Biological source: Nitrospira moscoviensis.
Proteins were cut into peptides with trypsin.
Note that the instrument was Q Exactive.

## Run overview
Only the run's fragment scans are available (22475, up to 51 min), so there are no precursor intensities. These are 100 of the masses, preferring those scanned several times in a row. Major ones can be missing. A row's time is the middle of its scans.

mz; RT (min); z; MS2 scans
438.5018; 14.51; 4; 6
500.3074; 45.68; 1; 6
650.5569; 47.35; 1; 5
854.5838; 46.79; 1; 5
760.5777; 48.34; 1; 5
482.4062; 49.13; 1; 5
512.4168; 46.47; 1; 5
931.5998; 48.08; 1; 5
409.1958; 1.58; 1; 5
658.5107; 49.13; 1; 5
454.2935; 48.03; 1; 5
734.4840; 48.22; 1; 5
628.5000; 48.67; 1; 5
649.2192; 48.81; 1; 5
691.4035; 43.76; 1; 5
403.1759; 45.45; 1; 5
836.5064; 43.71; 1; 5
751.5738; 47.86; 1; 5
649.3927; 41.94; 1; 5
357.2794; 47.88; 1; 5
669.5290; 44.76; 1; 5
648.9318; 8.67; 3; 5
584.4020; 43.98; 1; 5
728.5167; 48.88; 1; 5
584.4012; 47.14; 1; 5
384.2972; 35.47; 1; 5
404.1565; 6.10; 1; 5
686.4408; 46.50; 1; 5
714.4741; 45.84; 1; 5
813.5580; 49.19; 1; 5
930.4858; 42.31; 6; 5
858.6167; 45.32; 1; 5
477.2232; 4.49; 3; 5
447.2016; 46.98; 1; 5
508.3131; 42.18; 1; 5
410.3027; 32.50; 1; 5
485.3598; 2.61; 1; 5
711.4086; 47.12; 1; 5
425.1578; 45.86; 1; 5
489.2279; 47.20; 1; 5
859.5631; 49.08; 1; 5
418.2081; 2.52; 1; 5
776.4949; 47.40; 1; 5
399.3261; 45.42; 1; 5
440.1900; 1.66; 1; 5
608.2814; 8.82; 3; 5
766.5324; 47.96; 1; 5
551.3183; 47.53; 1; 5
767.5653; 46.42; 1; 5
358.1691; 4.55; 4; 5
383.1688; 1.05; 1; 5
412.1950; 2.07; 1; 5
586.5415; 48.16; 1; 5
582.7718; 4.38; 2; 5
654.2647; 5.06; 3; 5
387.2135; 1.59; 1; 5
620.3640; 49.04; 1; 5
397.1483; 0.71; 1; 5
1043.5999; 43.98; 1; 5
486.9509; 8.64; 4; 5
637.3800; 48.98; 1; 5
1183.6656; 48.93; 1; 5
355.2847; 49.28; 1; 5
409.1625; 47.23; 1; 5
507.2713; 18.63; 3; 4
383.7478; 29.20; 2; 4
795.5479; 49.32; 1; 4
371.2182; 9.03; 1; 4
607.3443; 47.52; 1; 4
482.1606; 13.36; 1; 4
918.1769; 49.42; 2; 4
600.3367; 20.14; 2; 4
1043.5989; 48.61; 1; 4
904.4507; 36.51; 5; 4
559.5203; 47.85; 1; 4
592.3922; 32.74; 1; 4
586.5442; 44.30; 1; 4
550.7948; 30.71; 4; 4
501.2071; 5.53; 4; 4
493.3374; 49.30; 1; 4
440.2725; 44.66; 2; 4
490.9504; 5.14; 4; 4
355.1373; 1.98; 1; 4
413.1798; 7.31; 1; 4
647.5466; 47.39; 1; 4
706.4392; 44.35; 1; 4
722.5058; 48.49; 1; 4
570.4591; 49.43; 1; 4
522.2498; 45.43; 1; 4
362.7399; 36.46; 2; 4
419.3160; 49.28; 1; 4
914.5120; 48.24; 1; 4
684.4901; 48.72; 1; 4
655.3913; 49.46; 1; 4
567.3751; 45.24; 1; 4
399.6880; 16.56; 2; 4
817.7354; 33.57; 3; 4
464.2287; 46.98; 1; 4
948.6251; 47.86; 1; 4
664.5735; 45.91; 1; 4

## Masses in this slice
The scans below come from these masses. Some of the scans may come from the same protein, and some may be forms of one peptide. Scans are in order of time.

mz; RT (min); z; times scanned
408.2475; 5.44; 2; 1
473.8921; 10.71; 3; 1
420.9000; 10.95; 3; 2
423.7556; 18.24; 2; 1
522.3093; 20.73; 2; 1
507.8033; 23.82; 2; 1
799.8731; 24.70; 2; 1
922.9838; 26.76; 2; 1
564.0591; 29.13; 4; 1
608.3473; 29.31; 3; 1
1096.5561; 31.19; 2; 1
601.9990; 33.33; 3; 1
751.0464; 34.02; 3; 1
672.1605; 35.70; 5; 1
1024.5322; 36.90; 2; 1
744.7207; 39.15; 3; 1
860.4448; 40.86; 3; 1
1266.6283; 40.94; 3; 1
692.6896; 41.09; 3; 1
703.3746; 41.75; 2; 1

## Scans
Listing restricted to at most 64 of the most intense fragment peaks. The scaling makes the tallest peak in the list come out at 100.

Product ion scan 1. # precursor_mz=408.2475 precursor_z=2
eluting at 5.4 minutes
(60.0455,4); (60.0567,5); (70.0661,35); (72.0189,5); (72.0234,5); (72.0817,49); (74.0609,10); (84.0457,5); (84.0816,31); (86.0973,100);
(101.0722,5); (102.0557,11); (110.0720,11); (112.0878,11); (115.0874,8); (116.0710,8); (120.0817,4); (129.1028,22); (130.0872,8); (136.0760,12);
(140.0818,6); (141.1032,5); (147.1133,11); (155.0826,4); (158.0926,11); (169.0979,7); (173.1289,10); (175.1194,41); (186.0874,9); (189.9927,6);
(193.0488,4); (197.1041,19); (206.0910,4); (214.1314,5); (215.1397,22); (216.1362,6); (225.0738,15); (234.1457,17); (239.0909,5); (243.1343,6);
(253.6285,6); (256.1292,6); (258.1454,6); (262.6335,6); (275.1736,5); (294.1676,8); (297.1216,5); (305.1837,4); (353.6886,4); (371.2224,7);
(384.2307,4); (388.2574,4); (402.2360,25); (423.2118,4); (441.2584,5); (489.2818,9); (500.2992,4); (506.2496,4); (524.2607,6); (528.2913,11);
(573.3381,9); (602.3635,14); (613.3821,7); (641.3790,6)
Leading candidate: GRLNSLR (98%)
Assignments: 86.0973: L/I immonium, 175.1194: y1, 197.1041: b2-NH3, 602.3635: y5, 158.0926: y1-NH3, 528.2913: b5, 112.0878: R-NH3 immonium, 489.2818: y4, 613.3821: a6, 371.2224: y6-NH3++, 641.3790: b6, 214.1314: b2, 441.2584: b4, 500.2992: a5, 60.0455: S immonium
Probably co-isolated: RHETVTVPASK, charge 3, m/z 408.90; its peaks: 147.1133: y1, 234.1457: y2, 294.1676: b2, 305.1837: y3, 402.2360: y4, 423.2118: b3, 524.2607: b4

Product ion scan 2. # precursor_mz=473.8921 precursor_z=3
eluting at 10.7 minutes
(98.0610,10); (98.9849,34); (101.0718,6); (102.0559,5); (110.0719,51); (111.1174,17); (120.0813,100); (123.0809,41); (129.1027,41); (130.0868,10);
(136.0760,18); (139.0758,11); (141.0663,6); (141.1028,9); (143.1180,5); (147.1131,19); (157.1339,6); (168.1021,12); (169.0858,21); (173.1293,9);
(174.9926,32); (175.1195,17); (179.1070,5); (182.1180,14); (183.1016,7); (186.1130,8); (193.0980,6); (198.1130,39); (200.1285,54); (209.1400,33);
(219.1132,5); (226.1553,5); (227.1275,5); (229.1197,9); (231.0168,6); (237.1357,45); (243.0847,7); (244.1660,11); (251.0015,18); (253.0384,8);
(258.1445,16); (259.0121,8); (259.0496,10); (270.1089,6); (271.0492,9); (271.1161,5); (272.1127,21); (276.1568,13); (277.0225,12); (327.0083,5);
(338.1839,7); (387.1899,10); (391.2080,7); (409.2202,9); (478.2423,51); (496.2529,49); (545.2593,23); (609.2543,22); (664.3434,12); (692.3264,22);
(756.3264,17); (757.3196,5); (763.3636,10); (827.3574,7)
Leading candidate: HVTASPAFGM(ox)EEK (99%)
Assignments: 120.0813: F immonium, 478.2423: b5-H2O, 110.0719: H immonium, 496.2529: b5, 237.1357: b2, 129.1027: y1-H2O, 209.1400: a2, 545.2593: y5-CH4SO, 692.3264: y6-CH4SO, 609.2543: y5, 147.1131: y1, 756.3264: y6, 258.1445: y2-H2O, 276.1568: y2, 664.3434: b7, 130.0868: y1-NH3, 763.3636: y7-CH4SO, 387.1899: y3-H2O, 409.2202: b4, 338.1839: b3, 391.2080: b4-H2O, 827.3574: y7, 102.0559: E immonium, 219.1132: internal AF

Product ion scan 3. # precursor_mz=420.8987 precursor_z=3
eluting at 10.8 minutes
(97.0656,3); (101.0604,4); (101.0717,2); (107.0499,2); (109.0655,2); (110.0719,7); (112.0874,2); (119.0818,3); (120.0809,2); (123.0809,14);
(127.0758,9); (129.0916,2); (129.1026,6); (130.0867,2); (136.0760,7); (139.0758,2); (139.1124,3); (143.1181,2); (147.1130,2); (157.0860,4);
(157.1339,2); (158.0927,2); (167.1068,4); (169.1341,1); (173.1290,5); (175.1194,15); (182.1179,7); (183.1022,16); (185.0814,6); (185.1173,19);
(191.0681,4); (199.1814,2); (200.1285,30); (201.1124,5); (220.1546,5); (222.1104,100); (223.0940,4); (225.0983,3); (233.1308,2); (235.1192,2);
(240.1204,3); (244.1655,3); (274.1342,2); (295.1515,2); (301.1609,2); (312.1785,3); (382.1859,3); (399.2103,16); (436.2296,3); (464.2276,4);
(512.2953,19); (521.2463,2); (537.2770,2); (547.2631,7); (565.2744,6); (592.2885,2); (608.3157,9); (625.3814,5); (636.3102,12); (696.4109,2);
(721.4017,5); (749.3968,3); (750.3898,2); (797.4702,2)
Leading candidate: RSGYTAIISHR (99%)
Assignments: 512.2953: y4, 399.2103: y3, 175.1194: y1, 636.3102: b6, 608.3157: a6, 136.0760: Y immonium, 547.2631: b5-H2O, 110.0719: H immonium, 565.2744: b5, 625.3814: y5, 721.4017: a7, 464.2276: b4, 749.3968: b7, 436.2296: a4, 382.1859: y3-NH3, 312.1785: y2, 696.4109: y6, 274.1342: b5-H2O++, 301.1609: b3, 537.2770: a5, 797.4702: y7, 112.0874: R-NH3 immonium, 158.0927: y1-NH3, 295.1515: y2-NH3

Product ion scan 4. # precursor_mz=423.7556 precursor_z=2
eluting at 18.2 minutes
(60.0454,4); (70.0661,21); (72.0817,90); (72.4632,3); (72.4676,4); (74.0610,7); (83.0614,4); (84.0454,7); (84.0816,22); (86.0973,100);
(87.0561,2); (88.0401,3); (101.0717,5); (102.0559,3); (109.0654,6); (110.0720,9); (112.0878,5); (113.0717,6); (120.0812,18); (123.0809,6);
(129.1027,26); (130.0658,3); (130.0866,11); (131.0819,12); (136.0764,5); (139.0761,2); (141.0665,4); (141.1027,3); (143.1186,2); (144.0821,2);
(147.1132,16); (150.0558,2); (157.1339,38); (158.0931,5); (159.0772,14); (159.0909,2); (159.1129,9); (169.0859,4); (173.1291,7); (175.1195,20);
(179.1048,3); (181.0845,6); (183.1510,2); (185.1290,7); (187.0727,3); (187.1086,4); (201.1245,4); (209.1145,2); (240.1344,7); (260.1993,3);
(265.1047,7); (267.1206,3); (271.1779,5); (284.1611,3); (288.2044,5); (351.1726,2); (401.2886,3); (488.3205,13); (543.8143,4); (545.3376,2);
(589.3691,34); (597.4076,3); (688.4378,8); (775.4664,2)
Leading candidate: ASVTSLLR (99%)
Assignments: 86.0973: L/I immonium, 72.0817: V immonium, 589.3691: y5, 175.1195: y1, 159.0772: b2, 488.3205: y4, 131.0819: a2, 159.1129: internal SV-CO, 688.4378: y6, 74.0610: T immonium, 173.1291: internal VT-CO, 240.1344: b3-H2O, 112.0878: R-NH3 immonium, 158.0931: y1-NH3, 271.1779: y2-NH3, 288.2044: y2, 201.1245: internal VT, 141.0665: b2-H2O, 60.0454: S immonium, 187.1086: internal SV, 401.2886: y3, 775.4664: y7

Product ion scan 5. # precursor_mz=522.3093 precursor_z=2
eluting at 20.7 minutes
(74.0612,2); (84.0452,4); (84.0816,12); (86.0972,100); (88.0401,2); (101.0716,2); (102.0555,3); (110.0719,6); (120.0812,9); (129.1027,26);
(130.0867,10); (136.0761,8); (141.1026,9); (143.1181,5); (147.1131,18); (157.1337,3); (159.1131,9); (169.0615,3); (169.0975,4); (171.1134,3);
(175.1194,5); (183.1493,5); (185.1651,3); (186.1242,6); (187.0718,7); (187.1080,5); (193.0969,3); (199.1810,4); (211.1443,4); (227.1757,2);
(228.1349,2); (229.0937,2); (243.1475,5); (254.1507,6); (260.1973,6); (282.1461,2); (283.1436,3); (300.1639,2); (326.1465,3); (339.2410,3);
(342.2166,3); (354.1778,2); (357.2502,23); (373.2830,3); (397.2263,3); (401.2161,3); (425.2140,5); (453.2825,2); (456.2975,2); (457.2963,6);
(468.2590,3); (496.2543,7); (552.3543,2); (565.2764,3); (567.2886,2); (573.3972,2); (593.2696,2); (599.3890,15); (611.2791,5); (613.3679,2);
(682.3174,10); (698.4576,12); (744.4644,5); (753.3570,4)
Leading candidate: EGIGNSILIK (99%)
Assignments: 86.0972: L/I immonium, 129.1027: y1-H2O, 147.1131: y1, 84.0816: K-NH3 immonium, 130.0867: y1-NH3, 187.0718: b2, 260.1973: y2, 744.4644: y7, 84.0452: E-H2O immonium, 169.0615: b2-H2O, 102.0555: a1, 373.2830: y3, 282.1461: b3-H2O, 228.1349: internal GIG, 573.3972: y5

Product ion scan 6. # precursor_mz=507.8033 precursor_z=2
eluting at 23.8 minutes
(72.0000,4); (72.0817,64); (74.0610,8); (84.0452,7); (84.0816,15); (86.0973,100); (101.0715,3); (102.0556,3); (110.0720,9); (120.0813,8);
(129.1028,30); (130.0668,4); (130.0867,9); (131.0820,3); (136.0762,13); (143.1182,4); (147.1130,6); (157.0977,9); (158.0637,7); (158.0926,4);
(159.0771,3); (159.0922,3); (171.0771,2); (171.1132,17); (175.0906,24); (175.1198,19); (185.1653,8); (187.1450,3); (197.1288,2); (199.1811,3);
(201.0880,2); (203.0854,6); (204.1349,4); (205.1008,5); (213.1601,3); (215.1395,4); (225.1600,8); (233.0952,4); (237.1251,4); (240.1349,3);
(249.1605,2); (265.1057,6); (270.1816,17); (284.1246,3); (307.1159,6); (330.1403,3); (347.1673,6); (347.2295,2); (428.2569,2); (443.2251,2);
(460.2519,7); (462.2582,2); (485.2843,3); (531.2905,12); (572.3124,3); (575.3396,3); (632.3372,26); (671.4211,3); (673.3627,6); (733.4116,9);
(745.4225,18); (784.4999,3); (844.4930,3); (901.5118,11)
Leading candidate: IGVLTALGDR (99%)
Assignments: 86.0973: L/I immonium, 72.0817: V immonium, 129.1028: internal GV-CO, 632.3372: y6, 175.1198: y1, 745.4225: y7, 270.1816: b3, 171.1132: b2, 531.2905: y5, 901.5118: y9, 157.0977: internal GV, 74.0610: T immonium, 185.1653: internal VL-CO, 460.2519: y4, 347.1673: y3, 215.1395: internal LT, 158.0926: y1-NH3, 143.1182: a2, 330.1403: y3-NH3, 187.1450: internal LT-CO, 844.4930: y8, 213.1601: internal VL, 197.1288: internal LT-H2O, 443.2251: y4-NH3

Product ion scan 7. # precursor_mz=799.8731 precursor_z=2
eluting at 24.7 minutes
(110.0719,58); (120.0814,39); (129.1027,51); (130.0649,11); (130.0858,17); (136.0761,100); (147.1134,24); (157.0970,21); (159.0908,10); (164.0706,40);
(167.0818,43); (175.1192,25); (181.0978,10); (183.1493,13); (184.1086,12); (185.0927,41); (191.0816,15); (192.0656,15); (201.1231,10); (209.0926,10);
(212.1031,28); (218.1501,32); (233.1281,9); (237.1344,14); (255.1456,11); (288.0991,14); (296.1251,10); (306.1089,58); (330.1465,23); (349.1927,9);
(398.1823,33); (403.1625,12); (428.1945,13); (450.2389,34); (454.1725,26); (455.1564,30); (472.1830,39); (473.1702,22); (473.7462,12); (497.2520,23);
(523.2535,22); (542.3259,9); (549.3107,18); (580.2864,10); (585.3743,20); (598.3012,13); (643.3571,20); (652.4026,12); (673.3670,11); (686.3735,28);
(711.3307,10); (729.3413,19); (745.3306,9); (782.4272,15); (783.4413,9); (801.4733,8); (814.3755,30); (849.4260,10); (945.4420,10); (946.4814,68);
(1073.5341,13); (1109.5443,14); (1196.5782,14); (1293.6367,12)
Leading candidate: unidentified

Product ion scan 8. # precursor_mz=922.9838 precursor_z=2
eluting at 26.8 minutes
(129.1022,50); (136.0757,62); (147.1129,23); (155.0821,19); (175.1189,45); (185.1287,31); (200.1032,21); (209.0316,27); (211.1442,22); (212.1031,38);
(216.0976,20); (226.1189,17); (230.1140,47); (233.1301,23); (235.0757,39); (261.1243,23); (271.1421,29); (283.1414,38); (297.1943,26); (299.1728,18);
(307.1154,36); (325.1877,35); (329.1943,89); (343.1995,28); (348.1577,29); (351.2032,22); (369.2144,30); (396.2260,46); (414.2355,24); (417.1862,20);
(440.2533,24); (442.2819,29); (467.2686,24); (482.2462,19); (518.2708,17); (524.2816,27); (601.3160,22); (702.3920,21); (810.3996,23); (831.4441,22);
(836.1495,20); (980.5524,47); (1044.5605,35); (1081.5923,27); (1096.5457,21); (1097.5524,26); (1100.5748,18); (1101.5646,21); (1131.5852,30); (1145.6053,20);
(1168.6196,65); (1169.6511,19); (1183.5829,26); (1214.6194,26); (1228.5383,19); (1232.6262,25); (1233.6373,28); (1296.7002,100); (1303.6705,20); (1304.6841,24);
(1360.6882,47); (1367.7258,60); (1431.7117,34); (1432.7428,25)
Leading candidate: AGTLAAGASTGGVELM(ox)LPGR (99%)
Assignments: 1296.7002: y14-CH4SO, 329.1943: y3, 1367.7258: y15-CH4SO, 1360.6882: y14, 230.1140: b3, 980.5524: y10-CH4SO, 396.2260: b5-H2O, 175.1189: y1, 212.1031: b3-H2O, 1044.5605: y10, 325.1877: b4-H2O, 1431.7117: y15, 271.1421: internal AAGA, 442.2819: y4, 1233.6373: y12 isotope, 343.1995: b4, 524.2816: b7-H2O, 1214.6194: y12-H2O, 1232.6262: y12, 1304.6841: y13 isotope, 467.2686: b6-H2O, 414.2355: b5, 831.4441: y7, 702.3920: y6, 200.1032: internal AAG, 216.0976: internal GAS, 1303.6705: y13, 1145.6053: y11

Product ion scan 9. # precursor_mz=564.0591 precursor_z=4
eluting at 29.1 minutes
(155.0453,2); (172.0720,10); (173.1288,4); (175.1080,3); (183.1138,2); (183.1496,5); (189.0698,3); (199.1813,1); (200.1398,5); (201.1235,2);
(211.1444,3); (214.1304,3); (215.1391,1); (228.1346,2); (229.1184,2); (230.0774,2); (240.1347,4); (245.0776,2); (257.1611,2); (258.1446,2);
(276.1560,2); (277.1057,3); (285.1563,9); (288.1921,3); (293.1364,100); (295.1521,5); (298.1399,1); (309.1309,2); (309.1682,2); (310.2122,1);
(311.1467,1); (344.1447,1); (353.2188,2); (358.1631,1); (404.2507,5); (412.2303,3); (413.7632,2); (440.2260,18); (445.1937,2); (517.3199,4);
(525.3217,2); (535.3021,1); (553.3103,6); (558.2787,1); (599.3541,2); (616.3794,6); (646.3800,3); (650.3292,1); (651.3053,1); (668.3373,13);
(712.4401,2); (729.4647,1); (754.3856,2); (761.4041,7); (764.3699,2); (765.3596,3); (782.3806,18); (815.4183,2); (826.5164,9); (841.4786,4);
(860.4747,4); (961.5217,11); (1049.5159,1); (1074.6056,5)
Leading candidate: RGPELDNIGNLLTVDEIKEK (99%)
Assignments: 782.3806: b7, 440.2260: b4, 668.3373: b6, 961.5217: y8, 285.1563: internal NIG, 761.4041: y6, 553.3103: b5, 404.2507: y3, 1074.6056: y9, 860.4747: y7, 412.2303: a4, 765.3596: b7-NH3, 214.1304: b2, 646.3800: y5, 258.1446: y2-H2O, 764.3699: b7-H2O, 445.1937: internal TVDE, 276.1560: y2, 754.3856: a7, 358.1631: internal ELD, 650.3292: b6-H2O, 535.3021: b5-H2O, 344.1447: internal VDE, 651.3053: b6-NH3

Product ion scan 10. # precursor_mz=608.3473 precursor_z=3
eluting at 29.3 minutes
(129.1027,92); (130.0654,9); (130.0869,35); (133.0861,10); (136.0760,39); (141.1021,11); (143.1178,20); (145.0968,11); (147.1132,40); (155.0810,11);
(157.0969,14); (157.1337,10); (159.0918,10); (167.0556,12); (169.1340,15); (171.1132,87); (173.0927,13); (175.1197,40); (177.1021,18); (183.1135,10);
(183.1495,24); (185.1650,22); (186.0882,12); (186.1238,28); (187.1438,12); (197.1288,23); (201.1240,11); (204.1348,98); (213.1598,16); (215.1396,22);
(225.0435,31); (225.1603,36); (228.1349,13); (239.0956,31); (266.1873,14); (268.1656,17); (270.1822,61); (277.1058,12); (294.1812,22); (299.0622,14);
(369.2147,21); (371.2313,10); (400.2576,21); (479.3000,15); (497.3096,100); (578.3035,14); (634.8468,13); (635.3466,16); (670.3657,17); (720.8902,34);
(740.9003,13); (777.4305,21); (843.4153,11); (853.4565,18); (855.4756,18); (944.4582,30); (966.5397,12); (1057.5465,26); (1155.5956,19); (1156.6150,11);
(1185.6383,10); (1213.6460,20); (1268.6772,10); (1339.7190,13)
Compared with scan 6, this peptide measures about 808.43 Da heavier. Shared peaks include scan 6's b2 and b3. Shifted by that mass: that scan's y3 to 1155.5956 (y11 here), y4 to 1268.6772 (y12 here), y5 to 1339.7190 (y13 here).
Leading candidate: IGVLTALGDRLGC(cam)PPVGK (99%)
Assignments: 497.3096: y5, 204.1348: y2, 129.1027: y1-H2O, 171.1132: b2, 270.1822: b3, 147.1132: y1, 130.0869: y1-NH3, 720.8902: y14++, 186.1238: y2-H2O, 197.1288: internal PV, 294.1812: internal PPV, 185.1650: internal VL-CO, 215.1396: internal LT, 777.4305: y15++, 400.2576: y4, 143.1178: a2, 1155.5956: y11, 855.4756: y17++, 670.3657: y13++, 635.3466: y12++ isotope, 213.1598: internal VL, 169.1340: internal PV-CO, 578.3035: y11++, 157.0969: internal GV, 634.8468: y12++, 1339.7190: y13, 173.0927: internal TA, 187.1438: internal LT-CO, 155.0810: internal TA-H2O, 145.0968: internal TA-CO, 371.2313: internal GVLT, 1268.6772: y12

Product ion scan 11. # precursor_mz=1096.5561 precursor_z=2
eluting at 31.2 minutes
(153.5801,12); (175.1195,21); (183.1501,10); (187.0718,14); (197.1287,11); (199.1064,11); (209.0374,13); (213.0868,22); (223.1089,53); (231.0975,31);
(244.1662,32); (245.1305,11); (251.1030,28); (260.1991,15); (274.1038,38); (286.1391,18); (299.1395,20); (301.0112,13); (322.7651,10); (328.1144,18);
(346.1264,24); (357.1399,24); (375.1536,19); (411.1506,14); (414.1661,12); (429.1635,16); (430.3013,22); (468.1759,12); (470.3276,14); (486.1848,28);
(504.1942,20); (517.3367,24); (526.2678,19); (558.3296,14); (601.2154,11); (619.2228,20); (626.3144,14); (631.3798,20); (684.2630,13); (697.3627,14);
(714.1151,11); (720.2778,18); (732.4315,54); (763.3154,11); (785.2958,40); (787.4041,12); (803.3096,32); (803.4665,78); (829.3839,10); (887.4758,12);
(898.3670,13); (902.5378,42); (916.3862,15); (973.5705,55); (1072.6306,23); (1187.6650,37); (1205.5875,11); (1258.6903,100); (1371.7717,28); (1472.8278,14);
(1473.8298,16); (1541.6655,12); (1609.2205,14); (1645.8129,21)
Leading candidate: SGETEDTTIADVAVATNSGLIK (99%)
Assignments: 1258.6903: y13, 803.4665: y8, 973.5705: y10, 732.4315: y7, 902.5378: y9, 274.1038: b3, 1187.6650: y12, 803.3096: b8-H2O, 231.0975: internal ET, 486.1848: b5-H2O, 1371.7717: y14, 346.1264: internal TED, 517.3367: y5, 357.1399: b4-H2O, 1072.6306: y11, 213.0868: internal ET-H2O, 430.3013: y4, 631.3798: y6, 619.2228: b6, 504.1942: b5, 375.1536: b4, 720.2778: b7, 328.1144: internal TED-H2O, 286.1391: internal ADV, 1473.8298: y15 isotope, 260.1991: y2, 916.3862: b9-H2O, 1472.8278: y15, 187.0718: internal GE, 601.2154: b6-H2O

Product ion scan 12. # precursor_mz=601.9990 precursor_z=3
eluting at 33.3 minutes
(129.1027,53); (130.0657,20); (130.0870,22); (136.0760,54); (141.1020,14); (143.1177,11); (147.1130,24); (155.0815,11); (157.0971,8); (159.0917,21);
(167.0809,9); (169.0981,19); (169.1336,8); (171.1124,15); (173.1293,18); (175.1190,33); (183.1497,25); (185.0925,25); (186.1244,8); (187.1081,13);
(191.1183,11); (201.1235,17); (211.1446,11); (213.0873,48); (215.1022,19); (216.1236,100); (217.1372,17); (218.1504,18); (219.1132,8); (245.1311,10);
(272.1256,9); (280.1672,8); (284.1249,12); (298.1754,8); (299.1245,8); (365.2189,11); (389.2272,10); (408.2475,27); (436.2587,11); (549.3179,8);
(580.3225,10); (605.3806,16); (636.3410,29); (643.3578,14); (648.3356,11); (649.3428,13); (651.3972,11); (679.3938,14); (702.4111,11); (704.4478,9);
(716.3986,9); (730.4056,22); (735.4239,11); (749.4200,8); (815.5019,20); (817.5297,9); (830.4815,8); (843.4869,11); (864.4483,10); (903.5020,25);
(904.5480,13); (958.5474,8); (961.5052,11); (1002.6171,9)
Leading candidate: (fo)-KNRVGFLPDIAEAFAK (55%); else K(fo)NRVGFLPDIAEAFAK (15%); else something else (30%)
These differ only in where the modification sits.
Assignments, assuming the first: 136.0760: b2++, 129.1027: a1, 636.3410: y6, 147.1130: y1, 730.4056: b6, 130.0870: y1-NH3, 218.1504: y2, 201.1235: y2-NH3, 843.4869: b7, 436.2587: y4, 961.5052: y9, 365.2189: y3, 702.4111: a6, 864.4483: y8, 272.1256: internal AEA, 749.4200: y7, 157.0971: b1

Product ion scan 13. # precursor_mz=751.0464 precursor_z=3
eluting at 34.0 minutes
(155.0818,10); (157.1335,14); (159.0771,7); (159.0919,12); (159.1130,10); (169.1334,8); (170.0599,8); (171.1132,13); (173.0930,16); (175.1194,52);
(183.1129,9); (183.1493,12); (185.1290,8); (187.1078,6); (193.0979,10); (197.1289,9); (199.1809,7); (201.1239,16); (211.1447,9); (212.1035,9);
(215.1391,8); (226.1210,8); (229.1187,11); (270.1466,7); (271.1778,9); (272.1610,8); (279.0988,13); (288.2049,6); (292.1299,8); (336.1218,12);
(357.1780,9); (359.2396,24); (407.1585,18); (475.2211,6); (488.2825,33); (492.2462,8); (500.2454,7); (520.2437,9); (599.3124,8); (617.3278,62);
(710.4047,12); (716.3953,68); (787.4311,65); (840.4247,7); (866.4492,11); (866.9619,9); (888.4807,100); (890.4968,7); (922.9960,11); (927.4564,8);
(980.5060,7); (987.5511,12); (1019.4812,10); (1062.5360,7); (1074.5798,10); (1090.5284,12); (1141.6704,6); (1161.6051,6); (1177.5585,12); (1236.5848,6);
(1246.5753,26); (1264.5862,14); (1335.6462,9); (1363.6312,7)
Leading candidate: AGYDLLDRDASSVTAVEEAIR (99%)
Assignments: 888.4807: y8, 716.3953: y6, 787.4311: y7, 617.3278: y5, 175.1194: y1, 488.2825: y4, 1246.5753: b12-H2O, 359.2396: y3, 407.1585: b4, 201.1239: internal VT, 173.0930: internal TA, 1264.5862: b12, 157.1335: internal AI-CO, 171.1132: internal AV, 279.0988: internal YD, 987.5511: y9, 1090.5284: b10, 1177.5585: b11, 336.1218: internal GYD, 866.4492: y16++, 922.9960: y17++, 229.1187: internal DL, 1074.5798: y10, 1019.4812: b9, 155.0818: internal TA-H2O, 159.1130: internal SV-CO, 271.1778: y2-NH3, 183.1129: internal VT-H2O, 520.2437: b5, 185.1290: internal AI, 292.1299: b3, 492.2462: a5, 272.1610: internal VTA, 599.3124: y5-H2O, 500.2454: internal LDRD, 980.5060: y18++, 159.0771: internal AS, 1161.6051: y11, 288.2049: y2, 1236.5848: a12, 187.1078: internal SV

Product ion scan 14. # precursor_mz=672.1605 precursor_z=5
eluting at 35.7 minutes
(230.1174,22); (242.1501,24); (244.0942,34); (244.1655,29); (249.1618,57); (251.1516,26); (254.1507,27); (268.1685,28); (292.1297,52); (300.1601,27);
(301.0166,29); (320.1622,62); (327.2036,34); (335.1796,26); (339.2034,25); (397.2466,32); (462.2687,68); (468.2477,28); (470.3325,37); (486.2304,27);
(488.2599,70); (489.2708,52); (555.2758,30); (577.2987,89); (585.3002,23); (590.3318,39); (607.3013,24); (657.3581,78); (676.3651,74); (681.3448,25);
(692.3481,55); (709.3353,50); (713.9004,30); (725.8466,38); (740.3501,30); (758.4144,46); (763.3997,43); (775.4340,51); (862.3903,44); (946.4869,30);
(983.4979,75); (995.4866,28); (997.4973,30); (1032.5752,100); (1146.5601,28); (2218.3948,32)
Leading candidate: RDVDVTFQHDAGHLAGLQIHIGSIVVDSTVR picked at isotope +1 (55%); else something else (45%)
Assignments: 1032.5752: y10, 577.2987: y5, 676.3651: y6, 462.2687: y4, 775.4340: y7, 758.4144: y7-NH3, 244.0942: internal DAG, 486.2304: b4, 242.1501: internal LAG, 585.3002: b5

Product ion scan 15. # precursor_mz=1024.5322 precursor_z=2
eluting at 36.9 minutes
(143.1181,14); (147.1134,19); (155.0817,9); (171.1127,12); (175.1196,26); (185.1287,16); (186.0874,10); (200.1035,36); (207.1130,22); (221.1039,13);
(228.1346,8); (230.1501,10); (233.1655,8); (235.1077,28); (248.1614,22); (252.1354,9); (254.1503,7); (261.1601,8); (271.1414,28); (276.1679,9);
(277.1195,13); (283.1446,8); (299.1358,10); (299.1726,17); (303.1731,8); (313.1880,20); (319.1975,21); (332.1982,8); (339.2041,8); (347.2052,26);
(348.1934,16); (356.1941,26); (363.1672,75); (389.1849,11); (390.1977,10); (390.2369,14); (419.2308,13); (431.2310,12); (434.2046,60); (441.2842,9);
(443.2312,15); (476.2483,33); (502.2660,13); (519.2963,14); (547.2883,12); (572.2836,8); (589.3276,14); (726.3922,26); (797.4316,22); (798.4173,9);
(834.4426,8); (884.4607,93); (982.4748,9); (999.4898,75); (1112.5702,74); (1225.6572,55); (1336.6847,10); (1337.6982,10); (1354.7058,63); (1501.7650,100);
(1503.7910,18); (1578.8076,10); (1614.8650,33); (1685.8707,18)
Leading candidate: YAQALFELLDSAHIEATR (99%)
Assignments: 1501.7650: y13, 884.4607: y8, 999.4898: y9, 363.1672: b3, 1112.5702: y10, 1354.7058: y12, 434.2046: b4, 1225.6572: y11, 200.1035: internal AQ, 1614.8650: y14, 476.2483: y4, 271.1414: internal AQA, 235.1077: b2, 347.2052: y3, 175.1196: y1, 726.3922: y6, 797.4316: y7, 207.1130: a2, 313.1880: internal QAL, 185.1287: internal AL, 519.2963: a5, 589.3276: y5, 277.1195: internal FE, 547.2883: b5, 1337.6982: y12-H2O isotope, 1336.6847: y12-H2O, 276.1679: y2, 261.1601: internal LF, 233.1655: internal LF-CO, 834.4426: y15-H2O++, 332.1982: internal ALF

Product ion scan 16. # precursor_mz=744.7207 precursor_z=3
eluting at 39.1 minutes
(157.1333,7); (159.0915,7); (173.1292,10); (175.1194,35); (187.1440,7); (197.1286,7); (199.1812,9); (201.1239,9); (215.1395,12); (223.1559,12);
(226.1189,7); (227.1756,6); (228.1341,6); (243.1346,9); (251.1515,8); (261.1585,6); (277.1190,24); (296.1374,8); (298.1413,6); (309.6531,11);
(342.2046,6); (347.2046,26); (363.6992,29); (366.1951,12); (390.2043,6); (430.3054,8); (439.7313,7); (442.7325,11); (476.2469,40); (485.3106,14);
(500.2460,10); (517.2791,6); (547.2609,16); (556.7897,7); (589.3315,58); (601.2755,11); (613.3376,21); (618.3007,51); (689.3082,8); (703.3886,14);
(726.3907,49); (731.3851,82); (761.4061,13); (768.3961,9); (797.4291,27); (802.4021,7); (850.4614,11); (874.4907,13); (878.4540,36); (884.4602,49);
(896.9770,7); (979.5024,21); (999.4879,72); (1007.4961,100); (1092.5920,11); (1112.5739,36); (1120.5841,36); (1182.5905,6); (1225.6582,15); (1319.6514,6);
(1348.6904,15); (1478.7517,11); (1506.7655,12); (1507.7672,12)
Compared with scan 15, the neutral mass is about 184.09 Da heavier. Shared peaks include scan 15's y4, y5, y6, y7, y8, y9, y10 and y11. Moved by the same mass: that scan's b3 to 547.2609 (b4 here), b4 to 618.3007 (b5 here), b5 to 731.3851 (b6 here).
Leading candidate: (fo)-RYAQALFELLDSAHIEATR (70%); else something else (30%)
Assignments: 1007.4961: b8, 731.3851: b6, 999.4879: y9, 589.3315: y5, 618.3007: b5, 726.3907: y6, 884.4602: y8, 476.2469: y4, 1112.5739: y10, 878.4540: b7, 1120.5841: b9, 175.1194: y1, 363.6992: y6++, 797.4291: y7, 347.2046: y3, 277.1190: internal FE, 979.5024: a8, 613.3376: y11++, 547.2609: b4, 1348.6904: b11, 1225.6582: y11, 703.3886: a6, 223.1559: internal HI-CO, 1507.7672: b13 isotope, 1506.7655: b13, 215.1395: internal EL-CO, 366.1951: b6++, 850.4614: a7, 442.7325: y8++, 309.6531: b5++, 1092.5920: a9, 601.2755: b5-NH3, 500.2460: y9++, 199.1812: internal LL-CO, 243.1346: internal EL, 296.1374: internal SAH, 251.1515: internal HI, 439.7313: b7++, 556.7897: y10++, 227.1756: internal LL, 261.1585: internal LF, 390.2043: internal LFE, 342.2046: internal LLD

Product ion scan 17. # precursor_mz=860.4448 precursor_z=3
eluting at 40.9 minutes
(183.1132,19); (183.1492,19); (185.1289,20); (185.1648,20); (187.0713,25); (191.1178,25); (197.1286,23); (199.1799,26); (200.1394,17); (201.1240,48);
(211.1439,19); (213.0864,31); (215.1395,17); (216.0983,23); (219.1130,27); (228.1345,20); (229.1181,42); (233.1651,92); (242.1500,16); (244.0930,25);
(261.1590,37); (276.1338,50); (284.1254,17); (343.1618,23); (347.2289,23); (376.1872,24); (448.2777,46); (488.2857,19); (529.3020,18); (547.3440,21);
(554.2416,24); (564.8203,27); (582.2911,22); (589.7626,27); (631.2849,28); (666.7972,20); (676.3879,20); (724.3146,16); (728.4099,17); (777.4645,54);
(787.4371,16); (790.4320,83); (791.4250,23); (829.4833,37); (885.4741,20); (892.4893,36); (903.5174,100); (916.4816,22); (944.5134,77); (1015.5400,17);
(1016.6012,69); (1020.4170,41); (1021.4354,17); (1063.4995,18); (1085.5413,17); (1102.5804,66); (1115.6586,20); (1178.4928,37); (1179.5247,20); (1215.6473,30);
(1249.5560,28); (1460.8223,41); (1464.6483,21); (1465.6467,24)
Leading candidate: APDFDRVFDDATNVIINEVTSLK (99%)
Assignments: 903.5174: y8, 790.4320: y7, 1016.6012: y9, 448.2777: y4, 1178.4928: b10, 631.2849: internal PDFDR, 1249.5560: b11, 589.7626: b10++, 1465.6467: b13 isotope, 347.2289: y3, 343.1618: internal NEV, 547.3440: y5, 1464.6483: b13, 676.3879: y6, 666.7972: b12-H2O++, 1115.6586: y10, 1063.4995: b9, 284.1254: b3, 724.3146: b13-NH3++

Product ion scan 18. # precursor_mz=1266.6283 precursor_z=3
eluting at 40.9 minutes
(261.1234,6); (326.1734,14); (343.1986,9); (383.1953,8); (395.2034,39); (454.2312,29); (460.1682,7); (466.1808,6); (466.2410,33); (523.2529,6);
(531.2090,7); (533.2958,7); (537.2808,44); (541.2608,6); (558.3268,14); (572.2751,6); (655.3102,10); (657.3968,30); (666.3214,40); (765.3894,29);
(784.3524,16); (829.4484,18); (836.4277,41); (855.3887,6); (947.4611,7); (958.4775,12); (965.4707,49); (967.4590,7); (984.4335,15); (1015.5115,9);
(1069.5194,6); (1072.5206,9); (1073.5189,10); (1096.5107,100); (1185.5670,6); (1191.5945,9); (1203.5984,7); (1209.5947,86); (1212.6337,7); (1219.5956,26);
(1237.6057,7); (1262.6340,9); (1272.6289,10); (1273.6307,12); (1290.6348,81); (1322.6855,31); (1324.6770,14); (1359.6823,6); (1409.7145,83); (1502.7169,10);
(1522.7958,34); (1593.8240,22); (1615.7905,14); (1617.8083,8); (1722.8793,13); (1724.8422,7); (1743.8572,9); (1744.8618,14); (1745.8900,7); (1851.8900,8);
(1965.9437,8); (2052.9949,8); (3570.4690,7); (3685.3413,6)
Leading candidate: KGLSTAVGDEGGFAPDLQSNEEALSLIMEAVEAAGYR picked at isotope +2 (98%)
Assignments: 1096.5107: y10, 1209.5947: y11, 1409.7145: y13, 1290.6348: b14, 965.4707: y9, 537.2808: y5, 836.4277: y8, 666.3214: y6, 395.2034: y3, 1522.7958: y14, 466.2410: y4, 1322.6855: y12, 657.3968: b7, 765.3894: y7, 454.2312: internal PDLQ, 1219.5956: b13, 1593.8240: y15, 829.4484: b9, 558.3268: b6, 326.1734: internal PDL, 1615.7905: b17, 1744.8618: b18 isotope, 1722.8793: y16, 958.4775: b10, 1273.6307: b14-H2O isotope, 1502.7169: b16, 1073.5189: b12 isotope, 1272.6289: b14-H2O, 655.3102: internal PDLQSN, 1072.5206: b12, 1743.8572: b18, 1015.5115: b11, 1191.5945: y11-H2O, 1262.6340: a14, 2052.9949: y19, 383.1953: y7++, 1965.9437: y18, 1237.6057: b25++, 460.1682: internal SNEE, 947.4611: y9-H2O, 541.2608: internal PDLQS, 1185.5670: b24-NH3++

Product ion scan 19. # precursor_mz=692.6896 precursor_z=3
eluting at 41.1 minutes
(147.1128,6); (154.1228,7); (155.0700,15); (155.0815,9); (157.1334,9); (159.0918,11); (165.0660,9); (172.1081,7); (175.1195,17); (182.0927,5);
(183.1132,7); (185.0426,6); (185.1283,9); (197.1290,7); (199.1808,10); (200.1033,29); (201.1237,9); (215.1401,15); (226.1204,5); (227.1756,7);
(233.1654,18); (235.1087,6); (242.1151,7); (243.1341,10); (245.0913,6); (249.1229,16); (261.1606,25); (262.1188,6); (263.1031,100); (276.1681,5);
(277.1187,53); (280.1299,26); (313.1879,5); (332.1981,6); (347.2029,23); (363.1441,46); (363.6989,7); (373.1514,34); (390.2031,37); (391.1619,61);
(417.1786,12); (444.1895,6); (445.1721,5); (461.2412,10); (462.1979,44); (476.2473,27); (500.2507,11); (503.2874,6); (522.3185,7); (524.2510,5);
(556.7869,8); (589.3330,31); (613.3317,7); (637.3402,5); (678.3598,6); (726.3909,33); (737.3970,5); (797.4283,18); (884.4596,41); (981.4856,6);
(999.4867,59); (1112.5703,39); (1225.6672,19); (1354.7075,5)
Compared with scan 15, the neutral mass is about 28.00 Da heavier. Shared peaks include that scan's y5, y6, y7, y8, y9, y10, y11 and y12. Shifted by that mass: that scan's b2 to 263.1031, b3 to 391.1619, b4 to 462.1979.
Leading candidate: (fo)-YAQALFELLDSAHIEATR (85%); else something else (15%)
Assignments: 263.1031: b2, 391.1619: b3, 999.4867: y9, 277.1187: internal FE, 462.1979: b4, 884.4596: y8, 1112.5703: y10, 390.2031: internal LFE, 373.1514: b3-H2O, 726.3909: y6, 589.3330: y5, 200.1033: internal AQ, 476.2473: y4, 261.1606: internal LF, 347.2029: y3, 1225.6672: y11, 233.1654: internal LF-CO, 797.4283: y7, 175.1195: y1, 249.1229: internal FE-CO, 215.1401: internal EL-CO, 500.2507: y9++, 199.1808: internal LL-CO, 243.1341: internal EL, 461.2412: internal ALFE, 185.1283: internal AL, 157.1334: internal AL-CO, 556.7869: y10++, 227.1756: internal LL, 363.6989: y6++, 172.1081: internal AQ-CO, 613.3317: y11++, 235.1087: a2, 245.0913: b2-H2O, 503.2874: internal LFEL, 981.4856: y9-H2O, 444.1895: b4-H2O, 332.1981: internal ALF, 276.1681: y2, 1354.7075: y12, 445.1721: b4-NH3, 313.1879: internal QAL

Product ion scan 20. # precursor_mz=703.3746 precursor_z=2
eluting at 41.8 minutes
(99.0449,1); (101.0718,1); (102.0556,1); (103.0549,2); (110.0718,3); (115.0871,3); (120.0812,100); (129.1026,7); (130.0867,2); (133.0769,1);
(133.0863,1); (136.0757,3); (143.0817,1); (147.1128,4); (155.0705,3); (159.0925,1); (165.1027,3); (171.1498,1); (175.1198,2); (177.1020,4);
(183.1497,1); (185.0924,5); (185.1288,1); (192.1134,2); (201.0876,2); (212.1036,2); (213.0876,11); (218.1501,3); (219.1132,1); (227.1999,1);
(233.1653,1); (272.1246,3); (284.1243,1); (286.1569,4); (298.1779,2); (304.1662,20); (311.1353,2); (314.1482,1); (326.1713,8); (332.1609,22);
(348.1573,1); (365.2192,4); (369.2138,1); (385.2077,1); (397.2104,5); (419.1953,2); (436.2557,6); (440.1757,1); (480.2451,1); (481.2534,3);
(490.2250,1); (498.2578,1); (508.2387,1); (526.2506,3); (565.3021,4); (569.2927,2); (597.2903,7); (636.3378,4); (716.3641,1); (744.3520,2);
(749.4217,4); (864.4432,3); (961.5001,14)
Leading candidate: (fo)-VGFLPDIAEAFAK (85%); else something else (15%)
Assignments: 120.0812: F immonium, 332.1609: b3, 304.1662: a3, 961.5001: y9, 213.0876: internal PD, 326.1713: internal LPD, 129.1026: y1-H2O, 597.2903: internal PDIAEA, 436.2557: y4, 185.0924: b2, 397.2104: internal PDIA, 636.3378: y6, 749.4217: y7, 365.2192: y3, 565.3021: y5, 147.1128: y1, 526.2506: internal PDIAE, 272.1246: internal AEA, 218.1501: y2, 864.4432: y8, 481.2534: y9++, 201.0876: internal AE, 419.1953: internal AEAF, 130.0867: y1-NH3, 219.1132: internal AF, 185.1288: internal IA, 385.2077: internal IAEA, 314.1482: b3-H2O, 348.1573: internal EAF, 102.0556: E immonium

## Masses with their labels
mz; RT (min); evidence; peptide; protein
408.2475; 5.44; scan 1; GRLNSLR; atpH
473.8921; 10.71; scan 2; HVTASPAFGM(ox)EEK; atpH
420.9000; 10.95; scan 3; RSGYTAIISHR; eno
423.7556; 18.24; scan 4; ASVTSLLR; iaaA
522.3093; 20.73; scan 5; EGIGNSILIK; eno
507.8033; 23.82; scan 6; IGVLTALGDR; atpH
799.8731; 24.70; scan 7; no label; -
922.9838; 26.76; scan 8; AGTLAAGASTGGVELM(ox)LPGR; iaaA
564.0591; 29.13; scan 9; RGPELDNIGNLLTVDEIKEK; Putative Monoheme cytochrome c (A0A0K2G8I5)
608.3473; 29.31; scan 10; IGVLTALGDRLGC(cam)PPVGK; atpH
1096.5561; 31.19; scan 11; SGETEDTTIADVAVATNSGLIK; eno
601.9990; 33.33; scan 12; (fo)-KNRVGFLPDIAEAFAK (uncertain); atpH, if the peptide is right
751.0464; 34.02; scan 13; AGYDLLDRDASSVTAVEEAIR; iaaA
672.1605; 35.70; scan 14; RDVDVTFQHDAGHLAGLQIHIGSIVVDSTVR picked at isotope +1 (uncertain); atpH, if the peptide is right
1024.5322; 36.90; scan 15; YAQALFELLDSAHIEATR; atpH
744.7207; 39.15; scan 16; (fo)-RYAQALFELLDSAHIEATR (uncertain); atpH, if the peptide is right
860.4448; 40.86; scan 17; APDFDRVFDDATNVIINEVTSLK; histidine kinase (A0A0K2G9B4)
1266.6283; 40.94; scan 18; KGLSTAVGDEGGFAPDLQSNEEALSLIMEAVEAAGYR picked at isotope +2; eno
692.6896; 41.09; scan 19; (fo)-YAQALFELLDSAHIEATR; atpH
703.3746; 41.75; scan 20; (fo)-VGFLPDIAEAFAK; atpH

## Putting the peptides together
- Scans 1, 2, 6, 10, 15, 19 and 20: 6 peptides of ATP synthase subunit delta (atpH, A0A0K2G789). These scans cover residues 29-46, 64-94, 106-118 and 186-192 of its 198 residues. Scans 12, 14 and 16 may belong here too.
- Scans 3, 5, 11 and 18: 4 peptides of Enolase (eno, A0A0K2GFS9). These scans cover residues 196-232, 329-338 and 357-389 of its 428 residues.
- Scans 4, 8 and 13: 3 peptides of Isoaspartyl peptidase (iaaA, A0A0K2GJH6). These scans cover residues 15-35, 128-135 and 169-188 of its 293 residues.